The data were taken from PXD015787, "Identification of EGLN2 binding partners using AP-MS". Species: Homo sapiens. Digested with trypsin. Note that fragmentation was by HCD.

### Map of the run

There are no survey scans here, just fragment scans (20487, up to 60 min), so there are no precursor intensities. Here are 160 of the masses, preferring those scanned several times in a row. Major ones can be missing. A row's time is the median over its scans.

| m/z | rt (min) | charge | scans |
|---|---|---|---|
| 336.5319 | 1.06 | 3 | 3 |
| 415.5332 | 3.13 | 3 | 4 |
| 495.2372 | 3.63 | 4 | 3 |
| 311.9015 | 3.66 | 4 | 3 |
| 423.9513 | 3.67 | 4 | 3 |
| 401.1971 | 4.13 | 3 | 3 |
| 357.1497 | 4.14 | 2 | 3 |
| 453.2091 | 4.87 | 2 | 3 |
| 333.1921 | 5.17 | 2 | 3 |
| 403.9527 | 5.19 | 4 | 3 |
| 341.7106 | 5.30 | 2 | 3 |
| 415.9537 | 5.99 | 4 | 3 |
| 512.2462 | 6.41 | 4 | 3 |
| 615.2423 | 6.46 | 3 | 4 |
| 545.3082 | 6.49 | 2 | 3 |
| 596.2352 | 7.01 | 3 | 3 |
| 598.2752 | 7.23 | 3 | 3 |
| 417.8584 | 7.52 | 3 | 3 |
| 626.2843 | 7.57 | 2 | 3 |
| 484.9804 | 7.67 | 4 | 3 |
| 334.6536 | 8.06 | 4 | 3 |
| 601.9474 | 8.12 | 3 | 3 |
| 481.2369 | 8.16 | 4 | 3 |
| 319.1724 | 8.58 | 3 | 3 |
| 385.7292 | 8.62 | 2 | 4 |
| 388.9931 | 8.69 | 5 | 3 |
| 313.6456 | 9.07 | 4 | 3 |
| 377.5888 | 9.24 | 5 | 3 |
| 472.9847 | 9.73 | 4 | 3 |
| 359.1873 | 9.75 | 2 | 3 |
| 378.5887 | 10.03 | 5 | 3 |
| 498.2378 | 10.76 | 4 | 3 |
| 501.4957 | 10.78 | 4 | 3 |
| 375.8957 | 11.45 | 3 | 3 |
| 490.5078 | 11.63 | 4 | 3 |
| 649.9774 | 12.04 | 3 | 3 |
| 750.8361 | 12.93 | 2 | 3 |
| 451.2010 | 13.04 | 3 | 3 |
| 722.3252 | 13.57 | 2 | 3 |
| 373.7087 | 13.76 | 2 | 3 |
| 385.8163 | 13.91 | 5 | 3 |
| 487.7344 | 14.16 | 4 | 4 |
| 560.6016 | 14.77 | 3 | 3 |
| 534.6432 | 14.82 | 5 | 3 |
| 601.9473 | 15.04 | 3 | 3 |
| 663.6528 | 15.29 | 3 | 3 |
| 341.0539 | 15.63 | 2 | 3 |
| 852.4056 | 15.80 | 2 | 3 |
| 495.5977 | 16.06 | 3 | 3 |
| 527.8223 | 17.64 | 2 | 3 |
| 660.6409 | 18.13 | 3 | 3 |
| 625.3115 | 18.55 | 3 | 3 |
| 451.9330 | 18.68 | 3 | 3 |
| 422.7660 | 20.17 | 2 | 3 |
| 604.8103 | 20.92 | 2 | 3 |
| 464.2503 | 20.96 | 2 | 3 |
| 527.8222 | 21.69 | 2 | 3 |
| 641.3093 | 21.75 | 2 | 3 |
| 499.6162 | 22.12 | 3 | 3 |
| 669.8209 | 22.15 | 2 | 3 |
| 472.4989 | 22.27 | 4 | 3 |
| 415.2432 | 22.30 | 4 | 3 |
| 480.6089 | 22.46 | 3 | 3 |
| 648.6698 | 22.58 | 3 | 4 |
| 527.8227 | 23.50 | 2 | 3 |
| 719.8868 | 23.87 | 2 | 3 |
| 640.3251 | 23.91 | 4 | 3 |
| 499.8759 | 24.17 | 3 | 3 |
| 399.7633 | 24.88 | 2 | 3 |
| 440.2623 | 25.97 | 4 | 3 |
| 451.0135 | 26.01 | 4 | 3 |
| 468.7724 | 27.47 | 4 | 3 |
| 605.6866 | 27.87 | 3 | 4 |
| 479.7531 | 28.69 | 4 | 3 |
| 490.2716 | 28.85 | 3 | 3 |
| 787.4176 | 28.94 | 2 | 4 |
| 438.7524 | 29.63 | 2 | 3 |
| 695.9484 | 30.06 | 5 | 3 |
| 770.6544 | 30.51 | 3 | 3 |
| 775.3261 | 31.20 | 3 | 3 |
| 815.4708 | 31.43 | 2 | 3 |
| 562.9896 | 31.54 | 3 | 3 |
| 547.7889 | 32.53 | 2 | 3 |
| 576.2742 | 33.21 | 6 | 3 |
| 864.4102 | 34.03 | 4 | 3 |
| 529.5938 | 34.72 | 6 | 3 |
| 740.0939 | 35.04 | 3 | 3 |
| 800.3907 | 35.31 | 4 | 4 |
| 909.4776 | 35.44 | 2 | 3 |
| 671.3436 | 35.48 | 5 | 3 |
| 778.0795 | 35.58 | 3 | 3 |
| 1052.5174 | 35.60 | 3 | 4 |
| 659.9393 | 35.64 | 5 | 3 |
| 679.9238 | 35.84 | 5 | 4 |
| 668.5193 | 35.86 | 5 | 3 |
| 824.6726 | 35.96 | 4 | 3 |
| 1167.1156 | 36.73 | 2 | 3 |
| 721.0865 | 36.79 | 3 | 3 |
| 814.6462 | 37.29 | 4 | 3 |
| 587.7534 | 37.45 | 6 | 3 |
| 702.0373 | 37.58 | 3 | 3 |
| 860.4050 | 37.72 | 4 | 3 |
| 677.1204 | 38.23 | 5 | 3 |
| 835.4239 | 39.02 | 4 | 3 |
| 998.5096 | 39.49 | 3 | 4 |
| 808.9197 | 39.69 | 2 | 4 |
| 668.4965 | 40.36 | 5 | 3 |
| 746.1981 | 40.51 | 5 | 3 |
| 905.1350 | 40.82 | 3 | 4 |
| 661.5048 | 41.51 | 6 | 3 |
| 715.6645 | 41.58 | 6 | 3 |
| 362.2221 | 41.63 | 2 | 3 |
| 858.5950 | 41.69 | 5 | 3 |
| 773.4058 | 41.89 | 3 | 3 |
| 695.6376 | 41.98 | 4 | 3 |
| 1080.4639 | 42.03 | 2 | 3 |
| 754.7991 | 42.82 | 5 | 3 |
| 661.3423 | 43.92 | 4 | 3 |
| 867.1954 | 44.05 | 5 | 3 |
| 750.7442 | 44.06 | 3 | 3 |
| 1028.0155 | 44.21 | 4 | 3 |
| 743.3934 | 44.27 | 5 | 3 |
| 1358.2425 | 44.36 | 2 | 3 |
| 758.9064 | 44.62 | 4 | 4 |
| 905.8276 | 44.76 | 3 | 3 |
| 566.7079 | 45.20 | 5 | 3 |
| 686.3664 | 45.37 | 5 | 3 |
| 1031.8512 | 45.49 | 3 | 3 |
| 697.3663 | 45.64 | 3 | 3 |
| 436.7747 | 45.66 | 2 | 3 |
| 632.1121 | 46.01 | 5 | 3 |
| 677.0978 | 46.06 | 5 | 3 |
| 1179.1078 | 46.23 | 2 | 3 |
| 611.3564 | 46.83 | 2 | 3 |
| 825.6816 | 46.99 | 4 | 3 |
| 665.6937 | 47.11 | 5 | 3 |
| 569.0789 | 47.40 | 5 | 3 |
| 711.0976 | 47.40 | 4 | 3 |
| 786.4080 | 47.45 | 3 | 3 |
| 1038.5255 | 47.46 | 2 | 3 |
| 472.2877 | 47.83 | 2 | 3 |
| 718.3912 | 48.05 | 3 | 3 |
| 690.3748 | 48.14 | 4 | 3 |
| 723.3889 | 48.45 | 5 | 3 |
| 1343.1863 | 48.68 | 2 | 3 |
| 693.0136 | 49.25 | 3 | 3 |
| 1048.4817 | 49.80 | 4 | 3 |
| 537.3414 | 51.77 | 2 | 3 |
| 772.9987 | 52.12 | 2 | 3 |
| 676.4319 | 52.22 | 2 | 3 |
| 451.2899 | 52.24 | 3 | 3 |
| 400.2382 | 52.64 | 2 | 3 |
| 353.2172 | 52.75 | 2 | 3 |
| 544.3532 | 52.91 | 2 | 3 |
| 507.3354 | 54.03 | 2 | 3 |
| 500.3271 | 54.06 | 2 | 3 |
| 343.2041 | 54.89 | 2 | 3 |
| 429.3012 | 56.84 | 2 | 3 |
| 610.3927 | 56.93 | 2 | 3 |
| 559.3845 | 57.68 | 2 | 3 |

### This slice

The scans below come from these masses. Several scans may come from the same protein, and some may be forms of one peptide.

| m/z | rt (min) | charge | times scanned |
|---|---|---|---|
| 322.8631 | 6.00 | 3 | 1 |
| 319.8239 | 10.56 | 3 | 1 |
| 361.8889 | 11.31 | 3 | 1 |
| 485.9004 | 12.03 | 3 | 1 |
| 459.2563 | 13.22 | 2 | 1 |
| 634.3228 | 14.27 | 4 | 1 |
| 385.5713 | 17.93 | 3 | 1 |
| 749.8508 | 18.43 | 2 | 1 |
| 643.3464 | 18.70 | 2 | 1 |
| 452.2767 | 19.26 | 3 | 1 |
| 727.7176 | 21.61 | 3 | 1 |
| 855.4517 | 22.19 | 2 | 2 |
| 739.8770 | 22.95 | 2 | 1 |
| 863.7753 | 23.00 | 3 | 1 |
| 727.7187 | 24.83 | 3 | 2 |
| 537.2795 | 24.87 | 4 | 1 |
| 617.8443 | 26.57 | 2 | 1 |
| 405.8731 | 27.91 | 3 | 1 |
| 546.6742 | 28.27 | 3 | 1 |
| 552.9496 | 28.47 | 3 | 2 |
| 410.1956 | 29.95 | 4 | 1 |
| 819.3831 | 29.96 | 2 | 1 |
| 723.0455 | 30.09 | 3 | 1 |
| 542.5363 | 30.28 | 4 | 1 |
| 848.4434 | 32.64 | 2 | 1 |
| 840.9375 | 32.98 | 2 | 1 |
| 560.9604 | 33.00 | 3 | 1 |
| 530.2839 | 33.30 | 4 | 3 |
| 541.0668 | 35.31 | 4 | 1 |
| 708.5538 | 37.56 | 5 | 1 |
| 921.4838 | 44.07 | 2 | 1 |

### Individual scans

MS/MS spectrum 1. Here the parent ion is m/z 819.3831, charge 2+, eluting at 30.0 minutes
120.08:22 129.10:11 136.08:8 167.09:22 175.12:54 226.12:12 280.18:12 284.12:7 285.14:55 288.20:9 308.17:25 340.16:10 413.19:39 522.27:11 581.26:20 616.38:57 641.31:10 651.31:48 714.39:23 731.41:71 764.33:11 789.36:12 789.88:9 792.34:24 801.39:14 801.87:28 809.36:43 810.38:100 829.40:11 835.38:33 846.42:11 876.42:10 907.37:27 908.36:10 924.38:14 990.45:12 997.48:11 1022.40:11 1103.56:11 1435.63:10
Call: unidentified

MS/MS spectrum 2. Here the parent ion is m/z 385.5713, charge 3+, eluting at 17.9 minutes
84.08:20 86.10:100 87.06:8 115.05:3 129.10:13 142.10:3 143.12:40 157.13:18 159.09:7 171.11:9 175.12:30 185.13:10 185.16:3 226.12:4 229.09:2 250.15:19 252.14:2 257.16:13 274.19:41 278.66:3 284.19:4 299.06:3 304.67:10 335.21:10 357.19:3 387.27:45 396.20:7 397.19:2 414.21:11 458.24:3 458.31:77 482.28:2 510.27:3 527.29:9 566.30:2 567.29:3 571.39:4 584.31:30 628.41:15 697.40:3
Call: GGNKGIGLAIVR (prob. 0.99)
Protein: Carbonyl reductase [NADPH] 1 (CBR1, P16152)
Labelled peaks:
175.12 y1
274.19 y2
387.27 y3
458.31 y4
571.39 y5
628.41 y6
115.05 b2
229.09 b3
357.19 b4
414.21 b5
527.29 b6
584.31 b7
697.40 b8
257.16 y2-NH3
396.20 b5-H2O
510.27 b6-NH3
567.29 b7-NH3
482.28 b11-NH3²⁺
87.06 a2
143.12 internal GI-CO
157.13 internal LA-CO
171.11 internal GI
185.13 internal LA
84.08 immonium K-NH3
86.10 immonium L/I

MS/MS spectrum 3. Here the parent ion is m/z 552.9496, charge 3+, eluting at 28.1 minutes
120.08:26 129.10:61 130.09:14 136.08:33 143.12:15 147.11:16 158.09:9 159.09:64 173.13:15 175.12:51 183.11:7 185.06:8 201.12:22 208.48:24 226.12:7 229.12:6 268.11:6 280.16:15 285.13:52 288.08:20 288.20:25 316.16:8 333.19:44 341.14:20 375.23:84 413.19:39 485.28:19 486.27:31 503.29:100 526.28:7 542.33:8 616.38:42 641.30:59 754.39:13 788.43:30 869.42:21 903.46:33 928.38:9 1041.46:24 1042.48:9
Call: FHQLDIDD[Carbamidomethyl]LQSIR (prob. 0.90)
Protein: Carbonyl reductase [NADPH] 1 (CBR1, P16152) (or a close relative)
Labelled peaks:
175.12 y1
288.20 y2
375.23 y3
503.29 y4
616.38 y5
788.43 y6
903.46 y7
285.13 b2
413.19 b3
526.28 b4
641.30 b5
754.39 b6
869.42 b7
1041.46 b8
158.09 y1-NH3
485.28 y4-H2O
486.27 y4-NH3
173.13 internal SI-CO
183.11 internal SI-H2O
201.12 internal SI
229.12 internal LD
288.08 internal DD[Carbamidomethyl]
120.08 immonium F

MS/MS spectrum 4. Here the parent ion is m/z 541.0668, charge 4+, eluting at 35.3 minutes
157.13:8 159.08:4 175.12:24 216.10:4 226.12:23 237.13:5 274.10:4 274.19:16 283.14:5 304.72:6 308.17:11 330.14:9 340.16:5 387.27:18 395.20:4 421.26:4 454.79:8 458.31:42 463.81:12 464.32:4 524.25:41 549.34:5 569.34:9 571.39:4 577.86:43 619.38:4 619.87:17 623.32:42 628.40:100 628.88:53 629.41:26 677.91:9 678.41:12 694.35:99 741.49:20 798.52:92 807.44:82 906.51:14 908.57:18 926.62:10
Against scan 2, the neutral mass is about 1006.55 Da heavier. The peaks in common include that scan's y1, y2, y3, y4 and y5.
Call: [Acetyl]-SSGIHVALVTGGNKGIGLAIVR (prob. 0.99)
Protein: Carbonyl reductase [NADPH] 1 (CBR1, P16152)
Labelled peaks:
175.12 y1
274.19 y2
387.27 y3
458.31 y4
571.39 y5
741.49 y7
798.52 y8
926.62 y9
463.81 y9²⁺
549.34 y11²⁺
577.86 y12²⁺
677.91 y14²⁺
274.10 b3
524.25 b5
623.32 b6
694.35 b7
807.44 b8
906.51 b9
569.34 y12-NH3²⁺
619.38 y13-H2O²⁺
619.87 y13-NH3²⁺
159.08 internal TG
216.10 internal TGG
237.13 internal HV
308.17 internal GIH
330.14 internal TGGN
421.26 internal IHVA

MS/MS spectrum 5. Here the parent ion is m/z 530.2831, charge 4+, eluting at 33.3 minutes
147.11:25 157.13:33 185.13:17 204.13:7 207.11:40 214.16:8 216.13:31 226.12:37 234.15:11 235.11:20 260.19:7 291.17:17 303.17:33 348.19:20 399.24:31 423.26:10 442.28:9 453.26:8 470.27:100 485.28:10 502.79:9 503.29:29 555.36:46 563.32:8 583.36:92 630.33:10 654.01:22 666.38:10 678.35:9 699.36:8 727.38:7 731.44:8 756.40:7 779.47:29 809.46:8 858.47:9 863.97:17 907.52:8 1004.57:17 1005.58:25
Call: none found
A peptide near this m/z would explain some peaks: RIEAIPQIDKYLK (3+, m/z 529.65): y1 147.11, y2 260.19, b3 399.24, y3 423.26, b4 470.27, b5 583.36, y5 666.38, y6 779.47, y7 907.52

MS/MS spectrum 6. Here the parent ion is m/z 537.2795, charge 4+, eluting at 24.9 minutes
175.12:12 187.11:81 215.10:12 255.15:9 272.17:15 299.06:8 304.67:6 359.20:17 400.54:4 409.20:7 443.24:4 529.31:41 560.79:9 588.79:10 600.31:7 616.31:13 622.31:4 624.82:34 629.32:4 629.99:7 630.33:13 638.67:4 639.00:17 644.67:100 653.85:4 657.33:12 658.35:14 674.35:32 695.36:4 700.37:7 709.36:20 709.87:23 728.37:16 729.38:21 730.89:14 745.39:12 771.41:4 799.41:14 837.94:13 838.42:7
Call: no reliable match

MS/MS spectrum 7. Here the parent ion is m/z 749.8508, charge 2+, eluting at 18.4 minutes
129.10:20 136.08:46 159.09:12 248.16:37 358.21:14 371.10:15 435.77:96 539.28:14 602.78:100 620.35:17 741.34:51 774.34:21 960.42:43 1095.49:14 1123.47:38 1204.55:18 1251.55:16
Call: unidentified

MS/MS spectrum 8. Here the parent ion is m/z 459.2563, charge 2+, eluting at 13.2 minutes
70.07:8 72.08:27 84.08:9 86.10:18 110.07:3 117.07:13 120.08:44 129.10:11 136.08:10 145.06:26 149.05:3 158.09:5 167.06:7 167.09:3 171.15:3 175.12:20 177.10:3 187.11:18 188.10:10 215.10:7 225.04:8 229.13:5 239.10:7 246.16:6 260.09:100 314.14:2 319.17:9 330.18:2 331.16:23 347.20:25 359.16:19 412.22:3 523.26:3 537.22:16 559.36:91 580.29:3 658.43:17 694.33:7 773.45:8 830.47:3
Call: SGDVVLTAR (prob. 0.99)
Protein: Carbonyl reductase [NADPH] 1 (CBR1, P16152) (or a close relative)
Labelled peaks:
175.12 y1
246.16 y2
347.20 y3
559.36 y5
658.43 y6
773.45 y7
830.47 y8
145.06 b2
260.09 b3
359.16 b4
158.09 y1-NH3
229.13 y2-NH3
330.18 y3-NH3
117.07 a2
331.16 a4
187.11 internal DV-CO
215.10 internal DV
72.08 immonium V
86.10 immonium L/I

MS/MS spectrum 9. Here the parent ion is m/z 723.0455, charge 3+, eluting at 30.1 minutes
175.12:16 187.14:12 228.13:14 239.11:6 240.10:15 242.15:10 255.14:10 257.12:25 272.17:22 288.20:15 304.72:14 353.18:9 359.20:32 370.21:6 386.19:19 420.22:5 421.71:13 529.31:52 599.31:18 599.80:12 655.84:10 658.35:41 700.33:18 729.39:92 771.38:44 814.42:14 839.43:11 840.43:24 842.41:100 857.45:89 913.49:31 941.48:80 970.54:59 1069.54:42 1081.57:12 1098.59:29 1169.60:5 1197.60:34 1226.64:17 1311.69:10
Call: [Carbamyl]-DVTRGQAAVQQLQAEGLSPR (prob. 0.70) / anything else (prob. 0.30)
Protein: Carbonyl reductase [NADPH] 1 (CBR1, P16152), if the peptide is right
Labelled peaks:
175.12 y1
272.17 y2
359.20 y3
529.31 y5
658.35 y6
729.39 y7
857.45 y8
970.54 y9
1098.59 y10
1226.64 y11
700.33 b6
771.38 b7
386.19 b7²⁺
842.41 b8
421.71 b8²⁺
941.48 b9
1069.54 b10
1197.60 b11
599.31 b11²⁺
655.84 b12²⁺
255.14 y2-NH3
228.13 y4-NH3²⁺
839.43 y8-H2O
840.43 y8-NH3
420.22 y8-H2O²⁺
1081.57 y10-NH3
240.10 b2-H2O
814.42 a8
913.49 a9
1169.60 a11
242.15 internal QL
257.12 internal QQ
370.21 internal QQL

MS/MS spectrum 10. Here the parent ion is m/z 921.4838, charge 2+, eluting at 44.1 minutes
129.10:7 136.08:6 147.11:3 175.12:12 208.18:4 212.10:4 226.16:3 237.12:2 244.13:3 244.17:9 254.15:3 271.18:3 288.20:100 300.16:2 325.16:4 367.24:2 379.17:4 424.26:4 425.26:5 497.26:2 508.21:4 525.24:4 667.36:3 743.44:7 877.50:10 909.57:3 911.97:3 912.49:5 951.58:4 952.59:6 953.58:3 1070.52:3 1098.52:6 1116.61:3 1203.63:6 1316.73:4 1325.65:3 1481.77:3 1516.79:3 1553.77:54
Call: no reliable match

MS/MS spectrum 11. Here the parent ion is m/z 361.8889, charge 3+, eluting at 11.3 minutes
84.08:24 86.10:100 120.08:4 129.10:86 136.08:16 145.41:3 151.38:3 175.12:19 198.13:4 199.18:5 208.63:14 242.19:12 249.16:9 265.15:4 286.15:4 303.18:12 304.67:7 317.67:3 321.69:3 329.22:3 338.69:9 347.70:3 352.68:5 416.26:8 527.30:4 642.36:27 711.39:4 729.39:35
Call: ILKSPEIQR (prob. 0.90)
Protein: Large ribosomal subunit protein uL4 (RPL4, P36578)
Labelled peaks:
175.12 y1
303.18 y2
416.26 y3
642.36 y5
321.69 y5²⁺
729.39 y6
286.15 y2-NH3
527.30 y4-H2O
711.39 y6-H2O
199.18 a2
242.19 internal LK
329.22 internal LKS
84.08 immonium K-NH3
86.10 immonium L/I

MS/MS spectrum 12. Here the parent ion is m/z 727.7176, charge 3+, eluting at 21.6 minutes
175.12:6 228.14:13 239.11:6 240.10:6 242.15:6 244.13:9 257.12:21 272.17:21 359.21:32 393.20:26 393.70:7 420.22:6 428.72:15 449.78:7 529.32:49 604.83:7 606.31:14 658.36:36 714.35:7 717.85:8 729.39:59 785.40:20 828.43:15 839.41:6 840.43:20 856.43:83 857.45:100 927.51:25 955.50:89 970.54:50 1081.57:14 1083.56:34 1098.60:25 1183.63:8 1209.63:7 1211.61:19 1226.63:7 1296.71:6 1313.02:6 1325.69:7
Call: [Carbamidomethyl]-DVTRGQAAVQQLQAEGLSPR (prob. 0.35) / D[Carbamidomethyl]VTRGQAAVQQLQAEGLSPR (prob. 0.25) / anything else (prob. 0.40)
Localization is not certain.
Protein: Carbonyl reductase [NADPH] 1 (CBR1, P16152), if the peptide is right
Labelled peaks, assuming the first:
175.12 y1
272.17 y2
359.21 y3
529.32 y5
658.36 y6
729.39 y7
857.45 y8
970.54 y9
1098.60 y10
1226.63 y11
1325.69 y12
714.35 b6
785.40 b7
393.20 b7²⁺
856.43 b8
428.72 b8²⁺
955.50 b9
1083.56 b10
1211.61 b11
606.31 b11²⁺
228.14 y4-NH3²⁺
840.43 y8-NH3
420.22 y8-H2O²⁺
1081.57 y10-NH3
1209.63 y11-NH3
604.83 y11-H2O²⁺
839.41 b8-NH3
244.13 a2
828.43 a8
927.51 a9
1183.63 a11
242.15 internal QL
257.12 internal QQ

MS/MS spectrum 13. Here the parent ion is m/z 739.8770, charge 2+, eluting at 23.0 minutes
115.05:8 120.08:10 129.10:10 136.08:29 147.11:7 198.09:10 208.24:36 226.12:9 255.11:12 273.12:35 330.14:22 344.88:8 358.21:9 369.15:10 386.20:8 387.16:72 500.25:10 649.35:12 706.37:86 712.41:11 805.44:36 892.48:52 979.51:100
Call: [Carbamyl]-ATGGGLSSVGGGSSTIK (prob. 0.90)
Protein: Keratin, type II cytoskeletal 6B (KRT6B, P04259) (or a close relative), a common contaminant
Labelled peaks:
147.11 y1
649.35 y7
706.37 y8
805.44 y9
892.48 y10
979.51 y11
115.05 b1
273.12 b3
330.14 b4
387.16 b5
500.25 b6
129.10 y1-H2O
198.09 b2-H2O
255.11 b3-H2O
369.15 b5-H2O

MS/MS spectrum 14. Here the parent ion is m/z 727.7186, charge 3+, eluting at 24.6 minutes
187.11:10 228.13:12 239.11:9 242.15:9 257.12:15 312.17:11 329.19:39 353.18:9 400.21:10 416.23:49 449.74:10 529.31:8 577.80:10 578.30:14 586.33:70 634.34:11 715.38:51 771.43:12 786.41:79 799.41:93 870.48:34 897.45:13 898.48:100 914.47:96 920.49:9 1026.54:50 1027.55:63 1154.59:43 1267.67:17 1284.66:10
Call: none found

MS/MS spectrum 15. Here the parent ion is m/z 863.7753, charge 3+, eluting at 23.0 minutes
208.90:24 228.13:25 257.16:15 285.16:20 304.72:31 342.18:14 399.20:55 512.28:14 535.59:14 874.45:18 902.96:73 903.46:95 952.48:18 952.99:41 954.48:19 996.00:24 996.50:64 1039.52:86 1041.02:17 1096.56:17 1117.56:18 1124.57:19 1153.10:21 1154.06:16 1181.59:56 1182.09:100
Call: [Carbamyl]-AIGGGLSSVGGGSSTIKYTTTSSSSRK (prob. 0.40) / anything else (prob. 0.60)
Protein: Keratin, type II cytoskeletal 6A (KRT6A, P02538) (or a close relative), a common contaminant, if the peptide is right
Labelled peaks:
954.48 y9
1117.56 y10
874.45 y17²⁺
902.96 y18²⁺
952.48 y19²⁺
996.00 y20²⁺
1039.52 y21²⁺
1124.57 y23²⁺
1153.10 y24²⁺
1181.59 y25²⁺
228.13 b2
285.16 b3
342.18 b4
399.20 b5
512.28 b6
257.16 a3
903.46 y18²⁺+i
1182.09 y25²⁺+i

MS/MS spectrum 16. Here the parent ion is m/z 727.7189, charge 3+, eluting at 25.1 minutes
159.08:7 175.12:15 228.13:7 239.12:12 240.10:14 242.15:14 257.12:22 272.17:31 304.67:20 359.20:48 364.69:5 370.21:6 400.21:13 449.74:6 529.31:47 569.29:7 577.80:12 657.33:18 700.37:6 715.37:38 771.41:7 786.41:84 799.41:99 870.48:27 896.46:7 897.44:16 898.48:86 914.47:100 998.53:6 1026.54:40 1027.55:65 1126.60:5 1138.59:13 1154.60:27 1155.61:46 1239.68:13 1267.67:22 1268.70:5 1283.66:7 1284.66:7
Call: DVTRGQAAVQQLQAE[Carbamidomethyl]GLSPR (prob. 0.75) / anything else (prob. 0.25)
Protein: Carbonyl reductase [NADPH] 1 (CBR1, P16152), if the peptide is right
Labelled peaks:
175.12 y1
272.17 y2
359.20 y3
529.31 y5
715.37 y6
786.41 y7
914.47 y8
1027.55 y9
1155.61 y10
1283.66 y11
657.33 b6
364.69 b7²⁺
799.41 b8
400.21 b8²⁺
898.48 b9
449.74 b9²⁺
1026.54 b10
1154.60 b11
577.80 b11²⁺
1267.67 b12
228.13 y4-NH3²⁺
896.46 y8-H2O
897.44 y8-NH3
1138.59 y10-NH3
771.41 a8
870.48 a9
998.53 a10
1126.60 a11
1239.68 a12
242.15 internal QL
257.12 internal QQ
1284.66 y11+i

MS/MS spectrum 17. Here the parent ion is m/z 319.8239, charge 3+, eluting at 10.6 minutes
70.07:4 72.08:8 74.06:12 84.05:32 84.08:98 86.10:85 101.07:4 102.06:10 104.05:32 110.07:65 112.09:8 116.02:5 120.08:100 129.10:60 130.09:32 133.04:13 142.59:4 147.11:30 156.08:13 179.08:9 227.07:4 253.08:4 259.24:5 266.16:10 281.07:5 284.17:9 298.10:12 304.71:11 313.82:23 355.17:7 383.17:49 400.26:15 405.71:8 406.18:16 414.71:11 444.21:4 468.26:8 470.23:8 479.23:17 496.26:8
Call: EREVC[Carbamidomethyl]HK (prob. 0.95)
Protein: Tissue-resident T-cell transcription regulator protein ZNF683 (ZNF683, Q8IZ20)
Labelled peaks:
147.11 y1
74.06 y1²⁺
284.17 y2
142.59 y2²⁺
444.21 y3
414.71 y6²⁺
406.18 b6²⁺
129.10 y1-H2O
130.09 y1-NH3
266.16 y2-H2O
405.71 y6-H2O²⁺
496.26 b4-H2O
102.06 a1
313.82 parent-H2O³⁺
479.23 parent²⁺
72.08 immonium V
84.05 immonium E-H2O
84.08 immonium K-NH3
110.07 immonium H
112.09 immonium R-NH3
133.04 immonium C(cam)

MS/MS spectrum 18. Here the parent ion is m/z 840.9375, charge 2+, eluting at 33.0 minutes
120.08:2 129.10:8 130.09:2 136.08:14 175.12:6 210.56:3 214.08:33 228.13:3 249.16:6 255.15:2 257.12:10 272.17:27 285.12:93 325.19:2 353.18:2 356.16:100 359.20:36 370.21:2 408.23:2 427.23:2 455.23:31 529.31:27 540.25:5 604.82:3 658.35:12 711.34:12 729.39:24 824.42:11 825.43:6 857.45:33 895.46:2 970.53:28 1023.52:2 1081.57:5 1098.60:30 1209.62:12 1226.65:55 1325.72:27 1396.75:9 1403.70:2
Call: [Formyl]-GQAAVQQLQAEGLSPR (prob. 0.90)
Protein: Carbonyl reductase [NADPH] 1 (CBR1, P16152) (or a close relative)
Labelled peaks:
175.12 y1
272.17 y2
359.20 y3
529.31 y5
658.35 y6
729.39 y7
857.45 y8
970.53 y9
1098.60 y10
1226.65 y11
1325.72 y12
1396.75 y13
214.08 b2
285.12 b3
356.16 b4
455.23 b5
711.34 b7
824.42 b8
1023.52 b10
255.15 y2-NH3
1081.57 y10-NH3
1209.62 y11-NH3
604.82 y11-H2O²⁺
257.12 a3
427.23 a5
228.13 internal VQ
370.21 internal QQL

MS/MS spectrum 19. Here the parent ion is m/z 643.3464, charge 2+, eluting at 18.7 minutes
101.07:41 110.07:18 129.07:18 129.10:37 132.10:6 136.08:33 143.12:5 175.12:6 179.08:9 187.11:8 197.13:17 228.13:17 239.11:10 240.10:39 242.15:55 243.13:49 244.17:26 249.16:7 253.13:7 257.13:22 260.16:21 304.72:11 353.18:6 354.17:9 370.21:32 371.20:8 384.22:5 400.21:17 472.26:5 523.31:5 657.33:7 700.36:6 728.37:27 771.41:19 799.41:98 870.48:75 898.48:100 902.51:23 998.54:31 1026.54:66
Call: DVTRGQAAVQQL (prob. 0.99)
Protein: Carbonyl reductase [NADPH] 1 (CBR1, P16152)
Labelled peaks:
132.10 y1
260.16 y2
472.26 b4
728.37 b7
799.41 b8
400.21 b8²⁺
898.48 b9
1026.54 b10
242.15 y2-H2O
243.13 y2-NH3
370.21 y3-H2O
187.11 a2
771.41 a8
870.48 a9
998.54 a10
228.13 internal VQ
257.13 internal QQ
101.07 immonium Q

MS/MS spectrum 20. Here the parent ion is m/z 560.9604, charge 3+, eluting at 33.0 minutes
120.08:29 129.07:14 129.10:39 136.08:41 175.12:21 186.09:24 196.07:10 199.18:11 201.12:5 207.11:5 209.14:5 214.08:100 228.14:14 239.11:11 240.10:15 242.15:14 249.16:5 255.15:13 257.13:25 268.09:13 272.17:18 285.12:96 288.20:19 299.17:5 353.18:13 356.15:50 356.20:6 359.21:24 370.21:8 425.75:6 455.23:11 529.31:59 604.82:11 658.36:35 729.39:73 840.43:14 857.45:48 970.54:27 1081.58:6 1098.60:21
Same neutral mass as scan 18, at another charge and at about the same time. Recurring here: scan 18's y2, y3, y5, y6, y7, y8, y9 and y10.
Call: [Formyl]-GQAAVQQLQAEGLSPR (prob. 0.85) / anything else (prob. 0.15)
Protein: Carbonyl reductase [NADPH] 1 (CBR1, P16152) (or a close relative)
Labelled peaks:
175.12 y1
272.17 y2
359.21 y3
529.31 y5
658.36 y6
729.39 y7
857.45 y8
970.54 y9
1098.60 y10
214.08 b2
285.12 b3
356.15 b4
455.23 b5
255.15 y2-NH3
228.14 y4-NH3²⁺
356.20 y7-H2O²⁺
840.43 y8-NH3
604.82 y11-H2O²⁺
196.07 b2-H2O
268.09 b3-NH3
186.09 a2
257.13 a3
201.12 internal LS
242.15 internal QL
299.17 internal AVQ
370.21 internal QQL

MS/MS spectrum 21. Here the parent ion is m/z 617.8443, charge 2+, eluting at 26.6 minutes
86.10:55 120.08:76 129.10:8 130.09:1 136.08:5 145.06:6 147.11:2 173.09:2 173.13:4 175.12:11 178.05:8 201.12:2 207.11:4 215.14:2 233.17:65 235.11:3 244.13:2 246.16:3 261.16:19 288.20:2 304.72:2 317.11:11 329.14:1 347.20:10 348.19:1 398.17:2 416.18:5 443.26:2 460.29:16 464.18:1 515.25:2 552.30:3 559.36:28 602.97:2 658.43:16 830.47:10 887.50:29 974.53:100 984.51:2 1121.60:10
Relative to scan 8, the neutral mass is about 317.18 Da heavier. The peaks in common include scan 8's y1, y2, y3, y5 and y6.
Call: LFSGD[Carbamidomethyl]VVLTAR (prob. 0.90)
Protein: Carbonyl reductase [NADPH] 1 (CBR1, P16152)
Labelled peaks:
175.12 y1
246.16 y2
347.20 y3
460.29 y4
559.36 y5
658.43 y6
830.47 y7
887.50 y8
974.53 y9
1121.60 y10
261.16 b2
348.19 b3
443.26 y4-NH3
552.30 y10-H2O²⁺
233.17 a2
145.06 internal SG
173.09 internal TA
207.11 internal FS-CO
215.14 internal LT
235.11 internal FS
317.11 internal SGD[Carbamidomethyl]
329.14 internal GD[Carbamidomethyl]V
416.18 internal SGD[Carbamidomethyl]V
464.18 internal FSGD[Carbamidomethyl]
86.10 immonium L/I
120.08 immonium F

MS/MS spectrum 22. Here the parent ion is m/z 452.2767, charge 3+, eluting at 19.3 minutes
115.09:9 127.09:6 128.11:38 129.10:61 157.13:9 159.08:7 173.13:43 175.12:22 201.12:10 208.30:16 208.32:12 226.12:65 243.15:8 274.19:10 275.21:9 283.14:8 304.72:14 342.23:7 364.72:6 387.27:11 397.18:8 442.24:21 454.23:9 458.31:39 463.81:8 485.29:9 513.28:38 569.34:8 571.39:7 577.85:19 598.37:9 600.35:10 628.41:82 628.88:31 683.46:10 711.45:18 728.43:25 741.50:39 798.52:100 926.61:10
Relative to scan 2, this peptide measures about 200.12 Da heavier. Shared peaks include scan 2's y1, y2, y3, y4, y5 and y6.
Call: VTGGNKGIGLAIVR (prob. 0.99)
Protein: Carbonyl reductase [NADPH] 1 (CBR1, P16152)
Labelled peaks:
175.12 y1
274.19 y2
387.27 y3
458.31 y4
571.39 y5
628.41 y6
741.50 y7
798.52 y8
926.61 y9
463.81 y9²⁺
577.85 y12²⁺
201.12 b2
569.34 y12-NH3²⁺
173.13 a2
159.08 internal TG
243.15 internal NK

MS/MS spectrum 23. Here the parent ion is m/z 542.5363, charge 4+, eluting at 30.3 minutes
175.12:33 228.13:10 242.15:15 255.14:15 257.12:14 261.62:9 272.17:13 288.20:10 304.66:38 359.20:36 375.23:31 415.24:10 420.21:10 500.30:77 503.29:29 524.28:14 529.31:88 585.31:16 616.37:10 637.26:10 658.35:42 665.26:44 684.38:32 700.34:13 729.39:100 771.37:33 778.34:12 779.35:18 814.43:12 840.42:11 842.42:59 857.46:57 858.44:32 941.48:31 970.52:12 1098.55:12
Against scan 18, this peptide measures about 486.26 Da heavier. The peaks in common include that scan's y1, y2, y3, y5, y6, y7, y8 and y9. Shifted by that mass: that scan's b2 to 700.34 (b6 here), b3 to 771.37 (b7 here), b4 to 842.42 (b8 here), b5 to 941.48 (b9 here).
Call: [Carbamyl]-DVTRGQAAVQQLQAEGLSPR (prob. 0.75) / anything else (prob. 0.25)
Protein: Carbonyl reductase [NADPH] 1 (CBR1, P16152), if the peptide is right
Labelled peaks:
175.12 y1
272.17 y2
359.20 y3
529.31 y5
658.35 y6
729.39 y7
857.46 y8
970.52 y9
700.34 b6
771.37 b7
842.42 b8
941.48 b9
255.14 y2-NH3
228.13 y4-NH3²⁺
840.42 y8-NH3
420.21 y8-H2O²⁺
242.15 internal QL
257.12 internal QQ

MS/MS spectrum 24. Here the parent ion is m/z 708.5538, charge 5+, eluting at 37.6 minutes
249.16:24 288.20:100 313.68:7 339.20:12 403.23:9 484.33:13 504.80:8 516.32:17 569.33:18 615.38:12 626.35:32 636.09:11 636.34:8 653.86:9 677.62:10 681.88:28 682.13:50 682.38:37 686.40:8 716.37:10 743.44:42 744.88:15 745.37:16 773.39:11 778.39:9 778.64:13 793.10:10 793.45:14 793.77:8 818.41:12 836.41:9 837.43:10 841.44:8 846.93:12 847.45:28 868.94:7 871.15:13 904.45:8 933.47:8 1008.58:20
Call: unidentified

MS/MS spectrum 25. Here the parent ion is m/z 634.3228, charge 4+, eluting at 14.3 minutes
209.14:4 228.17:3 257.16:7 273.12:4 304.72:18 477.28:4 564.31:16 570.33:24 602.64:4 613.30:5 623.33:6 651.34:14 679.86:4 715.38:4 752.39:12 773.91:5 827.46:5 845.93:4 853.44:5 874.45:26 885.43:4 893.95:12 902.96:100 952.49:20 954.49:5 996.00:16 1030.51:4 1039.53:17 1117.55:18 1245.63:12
Call: ATGGGLSSVGGGSSTIKYTTTSSSSRK (prob. 0.99)
Protein: Keratin, type II cytoskeletal 6B (KRT6B, P04259) (or a close relative), a common contaminant
Labelled peaks:
477.28 y4
564.31 y5
651.34 y6
752.39 y7
853.44 y8
954.49 y9
1117.55 y10
1245.63 y11
623.33 y11²⁺
679.86 y12²⁺
773.91 y14²⁺
845.93 y16²⁺
874.45 y17²⁺
902.96 y18²⁺
952.49 y19²⁺
996.00 y20²⁺
1039.53 y21²⁺
893.95 y18-H2O²⁺
1030.51 y21-H2O²⁺
613.30 b8-H2O
273.12 internal TGGG

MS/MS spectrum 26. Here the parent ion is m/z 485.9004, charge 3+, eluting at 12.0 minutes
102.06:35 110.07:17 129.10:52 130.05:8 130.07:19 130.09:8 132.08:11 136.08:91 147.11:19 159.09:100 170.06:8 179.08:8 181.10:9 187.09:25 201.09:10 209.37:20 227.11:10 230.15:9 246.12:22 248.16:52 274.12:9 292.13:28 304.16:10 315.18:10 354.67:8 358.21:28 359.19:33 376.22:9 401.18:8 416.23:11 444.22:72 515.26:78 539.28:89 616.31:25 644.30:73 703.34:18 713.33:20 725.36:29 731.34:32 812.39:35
Call: SRAEAESWYQTK (prob. 0.99)
Protein: Keratin, type II cytoskeletal 6A (KRT6A, P02538) (or a close relative), a common contaminant
Labelled peaks:
147.11 y1
248.16 y2
376.22 y3
539.28 y4
725.36 y5
812.39 y6
315.18 b3
444.22 b4
515.26 b5
644.30 b6
731.34 b7
129.10 y1-H2O
130.09 y1-NH3
230.15 y2-H2O
358.21 y3-H2O
359.19 y3-NH3
354.67 y5-NH3²⁺
227.11 b2-NH3
713.33 b7-H2O
416.23 a4
616.31 a6
703.34 a7
201.09 internal AE
246.12 internal SW-CO
274.12 internal SW
292.13 internal YQ
102.06 immonium E
136.08 immonium Y
159.09 immonium W

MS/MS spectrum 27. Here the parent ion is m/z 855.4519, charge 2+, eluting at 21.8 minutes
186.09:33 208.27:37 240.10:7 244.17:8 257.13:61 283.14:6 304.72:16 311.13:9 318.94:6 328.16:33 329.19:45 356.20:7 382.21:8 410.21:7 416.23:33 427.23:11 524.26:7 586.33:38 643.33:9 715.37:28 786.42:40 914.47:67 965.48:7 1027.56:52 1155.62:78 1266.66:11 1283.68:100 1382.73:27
Call: unidentified

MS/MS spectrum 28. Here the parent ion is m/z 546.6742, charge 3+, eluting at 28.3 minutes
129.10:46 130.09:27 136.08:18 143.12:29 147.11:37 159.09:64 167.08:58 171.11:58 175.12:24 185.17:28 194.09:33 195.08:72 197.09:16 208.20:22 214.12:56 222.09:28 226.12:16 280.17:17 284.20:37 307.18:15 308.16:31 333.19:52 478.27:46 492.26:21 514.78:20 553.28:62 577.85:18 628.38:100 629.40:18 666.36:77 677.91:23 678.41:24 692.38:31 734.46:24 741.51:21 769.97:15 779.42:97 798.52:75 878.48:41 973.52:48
Relative to scan 22, this peptide measures about 283.19 Da heavier. Recurring here: scan 22's y1, y7, y8 and y12²⁺.
Call: VALVTGGNKGIGLAIVR (prob. 0.99)
Protein: Carbonyl reductase [NADPH] 1 (CBR1, P16152)
Labelled peaks:
175.12 y1
741.51 y7
798.52 y8
577.85 y12²⁺
628.38 y13²⁺
677.91 y14²⁺
734.46 y15²⁺
769.97 y16²⁺
171.11 b2
284.20 b3
143.12 a2
678.41 y14²⁺+i

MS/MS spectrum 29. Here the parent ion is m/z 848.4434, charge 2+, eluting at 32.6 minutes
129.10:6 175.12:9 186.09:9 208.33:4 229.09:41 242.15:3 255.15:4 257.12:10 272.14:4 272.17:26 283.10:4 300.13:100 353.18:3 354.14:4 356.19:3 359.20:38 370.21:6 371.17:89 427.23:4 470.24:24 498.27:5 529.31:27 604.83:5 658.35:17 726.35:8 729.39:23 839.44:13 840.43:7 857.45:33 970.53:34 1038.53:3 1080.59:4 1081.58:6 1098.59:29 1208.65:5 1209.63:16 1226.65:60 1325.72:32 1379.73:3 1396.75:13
Compared with scan 18, this peptide measures about 15.01 Da heavier. Shared peaks include scan 18's y6, y7, y8, y9, y10, y11, y12 and y13. Moved by the same mass: that scan's b2 to 229.09, b3 to 300.13, b4 to 371.17, b5 to 470.24, b7 to 726.35.
Call: [Carbamyl]-GQAAVQQLQAEGLSPR (prob. 0.85) / anything else (prob. 0.15)
Protein: Carbonyl reductase [NADPH] 1 (CBR1, P16152) (or a close relative)
Labelled peaks:
175.12 y1
272.17 y2
359.20 y3
529.31 y5
658.35 y6
729.39 y7
857.45 y8
970.53 y9
1098.59 y10
1226.65 y11
1325.72 y12
1396.75 y13
229.09 b2
300.13 b3
371.17 b4
470.24 b5
726.35 b7
839.44 b8
1038.53 b10
255.15 y2-NH3
840.43 y8-NH3
1080.59 y10-H2O
1208.65 y11-H2O
1209.63 y11-NH3
604.83 y11-H2O²⁺
1379.73 y13-NH3
283.10 b3-NH3
354.14 b4-NH3
272.14 a3
242.15 internal QL
257.12 internal QQ
356.19 internal VQQ
370.21 internal QQL
427.23 internal AVQQ
498.27 internal QQLQ

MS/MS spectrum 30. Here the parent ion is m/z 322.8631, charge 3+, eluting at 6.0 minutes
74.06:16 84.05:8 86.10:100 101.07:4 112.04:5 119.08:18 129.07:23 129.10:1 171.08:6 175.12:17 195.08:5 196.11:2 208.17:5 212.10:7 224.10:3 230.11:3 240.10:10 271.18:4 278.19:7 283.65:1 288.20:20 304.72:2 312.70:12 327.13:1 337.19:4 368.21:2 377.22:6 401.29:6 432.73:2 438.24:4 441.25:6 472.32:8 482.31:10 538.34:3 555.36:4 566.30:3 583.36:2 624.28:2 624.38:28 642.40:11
Call: [Gln->pyro-Glu]-QQGGVILLR (prob. 0.55) / anything else (prob. 0.45)
Protein: Isoform 3 of Caprin-2 (CAPRIN2, Q6IMN6-3) (or a close relative), if the peptide is right
Labelled peaks:
175.12 y1
288.20 y2
401.29 y3
112.04 b1
240.10 b2
566.30 b6
271.18 y2-NH3
84.05 a1
212.10 a2
86.10 immonium L/I
101.07 immonium Q

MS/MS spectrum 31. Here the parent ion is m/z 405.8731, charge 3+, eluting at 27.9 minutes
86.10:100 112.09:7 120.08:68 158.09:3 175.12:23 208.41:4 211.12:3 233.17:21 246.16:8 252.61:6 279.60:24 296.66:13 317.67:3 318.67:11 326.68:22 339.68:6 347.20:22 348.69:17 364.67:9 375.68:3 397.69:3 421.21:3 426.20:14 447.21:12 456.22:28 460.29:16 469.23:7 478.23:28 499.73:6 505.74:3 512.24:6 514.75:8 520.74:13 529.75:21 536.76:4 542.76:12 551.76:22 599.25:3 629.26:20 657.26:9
Relative to scan 21, the neutral mass is about 19.08 Da lighter. Recurring here: that scan's y1, y2, y3 and y4.
Call: LFSGDVVLTAR with a calcium ion in place of two protons (+37.947 Da); the site is not settled (prob. 0.90)
Protein: Carbonyl reductase [NADPH] 1 (CBR1, P16152)
Labelled peaks:
175.12 y1
246.16 y2
347.20 y3
460.29 y4
478.23 y9²⁺
551.76 y10²⁺
657.26 b6
158.09 y1-NH3
397.69 y7-NH3²⁺
426.20 y8-NH3²⁺
469.23 y9-H2O²⁺
542.76 y10-H2O²⁺
233.17 a2
629.26 a6
86.10 immonium L/I
112.09 immonium R-NH3
120.08 immonium F

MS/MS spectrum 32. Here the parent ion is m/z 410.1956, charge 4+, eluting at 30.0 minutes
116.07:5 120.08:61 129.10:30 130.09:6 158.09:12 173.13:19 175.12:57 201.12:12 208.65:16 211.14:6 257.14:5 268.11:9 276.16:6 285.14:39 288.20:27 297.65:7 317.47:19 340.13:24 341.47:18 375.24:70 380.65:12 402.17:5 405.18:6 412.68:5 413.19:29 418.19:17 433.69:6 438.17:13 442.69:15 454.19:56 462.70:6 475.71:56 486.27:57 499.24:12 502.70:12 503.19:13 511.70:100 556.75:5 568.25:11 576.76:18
Compared with scan 3, the neutral mass is about 19.07 Da lighter. Recurring here: that scan's b2, b3, y1, y2 and y3.
Call: FHQLDIDDLQSIR plus a calcium ion in place of two protons (+37.947 Da), site not determined (prob. 0.90)
Protein: Carbonyl reductase [NADPH] 1 (CBR1, P16152) (or a close relative)
Labelled peaks:
175.12 y1
288.20 y2
375.24 y3
442.69 y7²⁺
499.24 y8²⁺
556.75 y9²⁺
285.14 b2
413.19 b3
511.70 b8²⁺
568.25 b9²⁺
158.09 y1-NH3
486.27 y4-NH3
433.69 y7-H2O²⁺
502.70 b8-H2O²⁺
257.14 a2
173.13 internal SI-CO
201.12 internal SI
120.08 immonium F
503.19 b8-H2O²⁺+i

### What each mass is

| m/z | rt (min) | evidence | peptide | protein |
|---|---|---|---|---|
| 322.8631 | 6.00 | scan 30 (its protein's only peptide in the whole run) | [Gln->pyro-Glu]-QQGGVILLR (uncertain) | CAPRIN2 (or a close relative), if the peptide is right (rests on one peptide) |
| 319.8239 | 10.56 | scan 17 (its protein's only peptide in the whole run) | EREVC[Carbamidomethyl]HK | ZNF683 (rests on one peptide) |
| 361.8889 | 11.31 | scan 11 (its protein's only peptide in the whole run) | ILKSPEIQR | RPL4 (rests on one peptide) |
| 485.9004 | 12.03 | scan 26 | SRAEAESWYQTK | KRT6A (or a close relative), a contaminant |
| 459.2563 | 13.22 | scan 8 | SGDVVLTAR | CBR1 (or a close relative) |
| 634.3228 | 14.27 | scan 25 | ATGGGLSSVGGGSSTIKYTTTSSSSRK | KRT6B (or a close relative), a contaminant |
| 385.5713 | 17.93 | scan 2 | GGNKGIGLAIVR | CBR1 |
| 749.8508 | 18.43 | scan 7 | not assigned | - |
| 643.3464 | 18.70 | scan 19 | DVTRGQAAVQQL | CBR1 |
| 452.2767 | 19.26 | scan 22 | VTGGNKGIGLAIVR | CBR1 |
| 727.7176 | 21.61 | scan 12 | [Carbamidomethyl]-DVTRGQAAVQQLQAEGLSPR (only a guess) | CBR1, if the peptide is right |
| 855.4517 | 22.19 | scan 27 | not assigned | - |
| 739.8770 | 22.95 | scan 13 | [Carbamyl]-ATGGGLSSVGGGSSTIK | KRT6B (or a close relative), a contaminant |
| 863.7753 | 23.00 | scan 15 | [Carbamyl]-AIGGGLSSVGGGSSTIKYTTTSSSSRK (only a guess) | KRT6A (or a close relative), a contaminant, if the peptide is right |
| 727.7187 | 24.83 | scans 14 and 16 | DVTRGQAAVQQLQAE[Carbamidomethyl]GLSPR (uncertain) | CBR1, if the peptide is right |
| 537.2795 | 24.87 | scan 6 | not assigned | - |
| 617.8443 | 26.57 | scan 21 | LFSGD[Carbamidomethyl]VVLTAR | CBR1 |
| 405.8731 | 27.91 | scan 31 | LFSGDVVLTAR with a calcium ion in place of two protons (+37.947 Da); the site is not settled | CBR1 |
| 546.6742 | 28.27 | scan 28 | VALVTGGNKGIGLAIVR | CBR1 |
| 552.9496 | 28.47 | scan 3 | FHQLDIDD[Carbamidomethyl]LQSIR | CBR1 (or a close relative) |
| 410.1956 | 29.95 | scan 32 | FHQLDIDDLQSIR plus a calcium ion in place of two protons (+37.947 Da), site not determined | CBR1 (or a close relative) |
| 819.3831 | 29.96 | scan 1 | not assigned | - |
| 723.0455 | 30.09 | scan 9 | [Carbamyl]-DVTRGQAAVQQLQAEGLSPR (uncertain) | CBR1, if the peptide is right |
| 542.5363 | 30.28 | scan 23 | [Carbamyl]-DVTRGQAAVQQLQAEGLSPR (uncertain) | CBR1, if the peptide is right |
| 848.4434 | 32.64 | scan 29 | [Carbamyl]-GQAAVQQLQAEGLSPR | CBR1 (or a close relative) |
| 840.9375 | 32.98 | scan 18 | [Formyl]-GQAAVQQLQAEGLSPR | CBR1 (or a close relative) |
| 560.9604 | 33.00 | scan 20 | [Formyl]-GQAAVQQLQAEGLSPR | CBR1 (or a close relative) |
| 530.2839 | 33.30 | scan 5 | not assigned | - |
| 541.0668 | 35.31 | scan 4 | [Acetyl]-SSGIHVALVTGGNKGIGLAIVR | CBR1 |
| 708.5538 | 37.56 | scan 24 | not assigned | - |
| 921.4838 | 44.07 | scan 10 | not assigned | - |

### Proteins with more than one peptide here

- Scans 2, 3, 4, 8, 18, 19, 20, 21, 22, 28, 29, 31 and 32: 9 peptides of Carbonyl reductase [NADPH] 1 (CBR1, P16152). These scans cover residues 2-23 and 28-71 of its 277 residues. 3 of the peptides could also come from a close relative. Scans 9, 12, 16 and 23 may belong here too.
- Scans 13 and 25: 2 peptides of Keratin, type II cytoskeletal 6B (KRT6B, P04259), a common contaminant. These scans cover residues 534-560 of its 564 residues.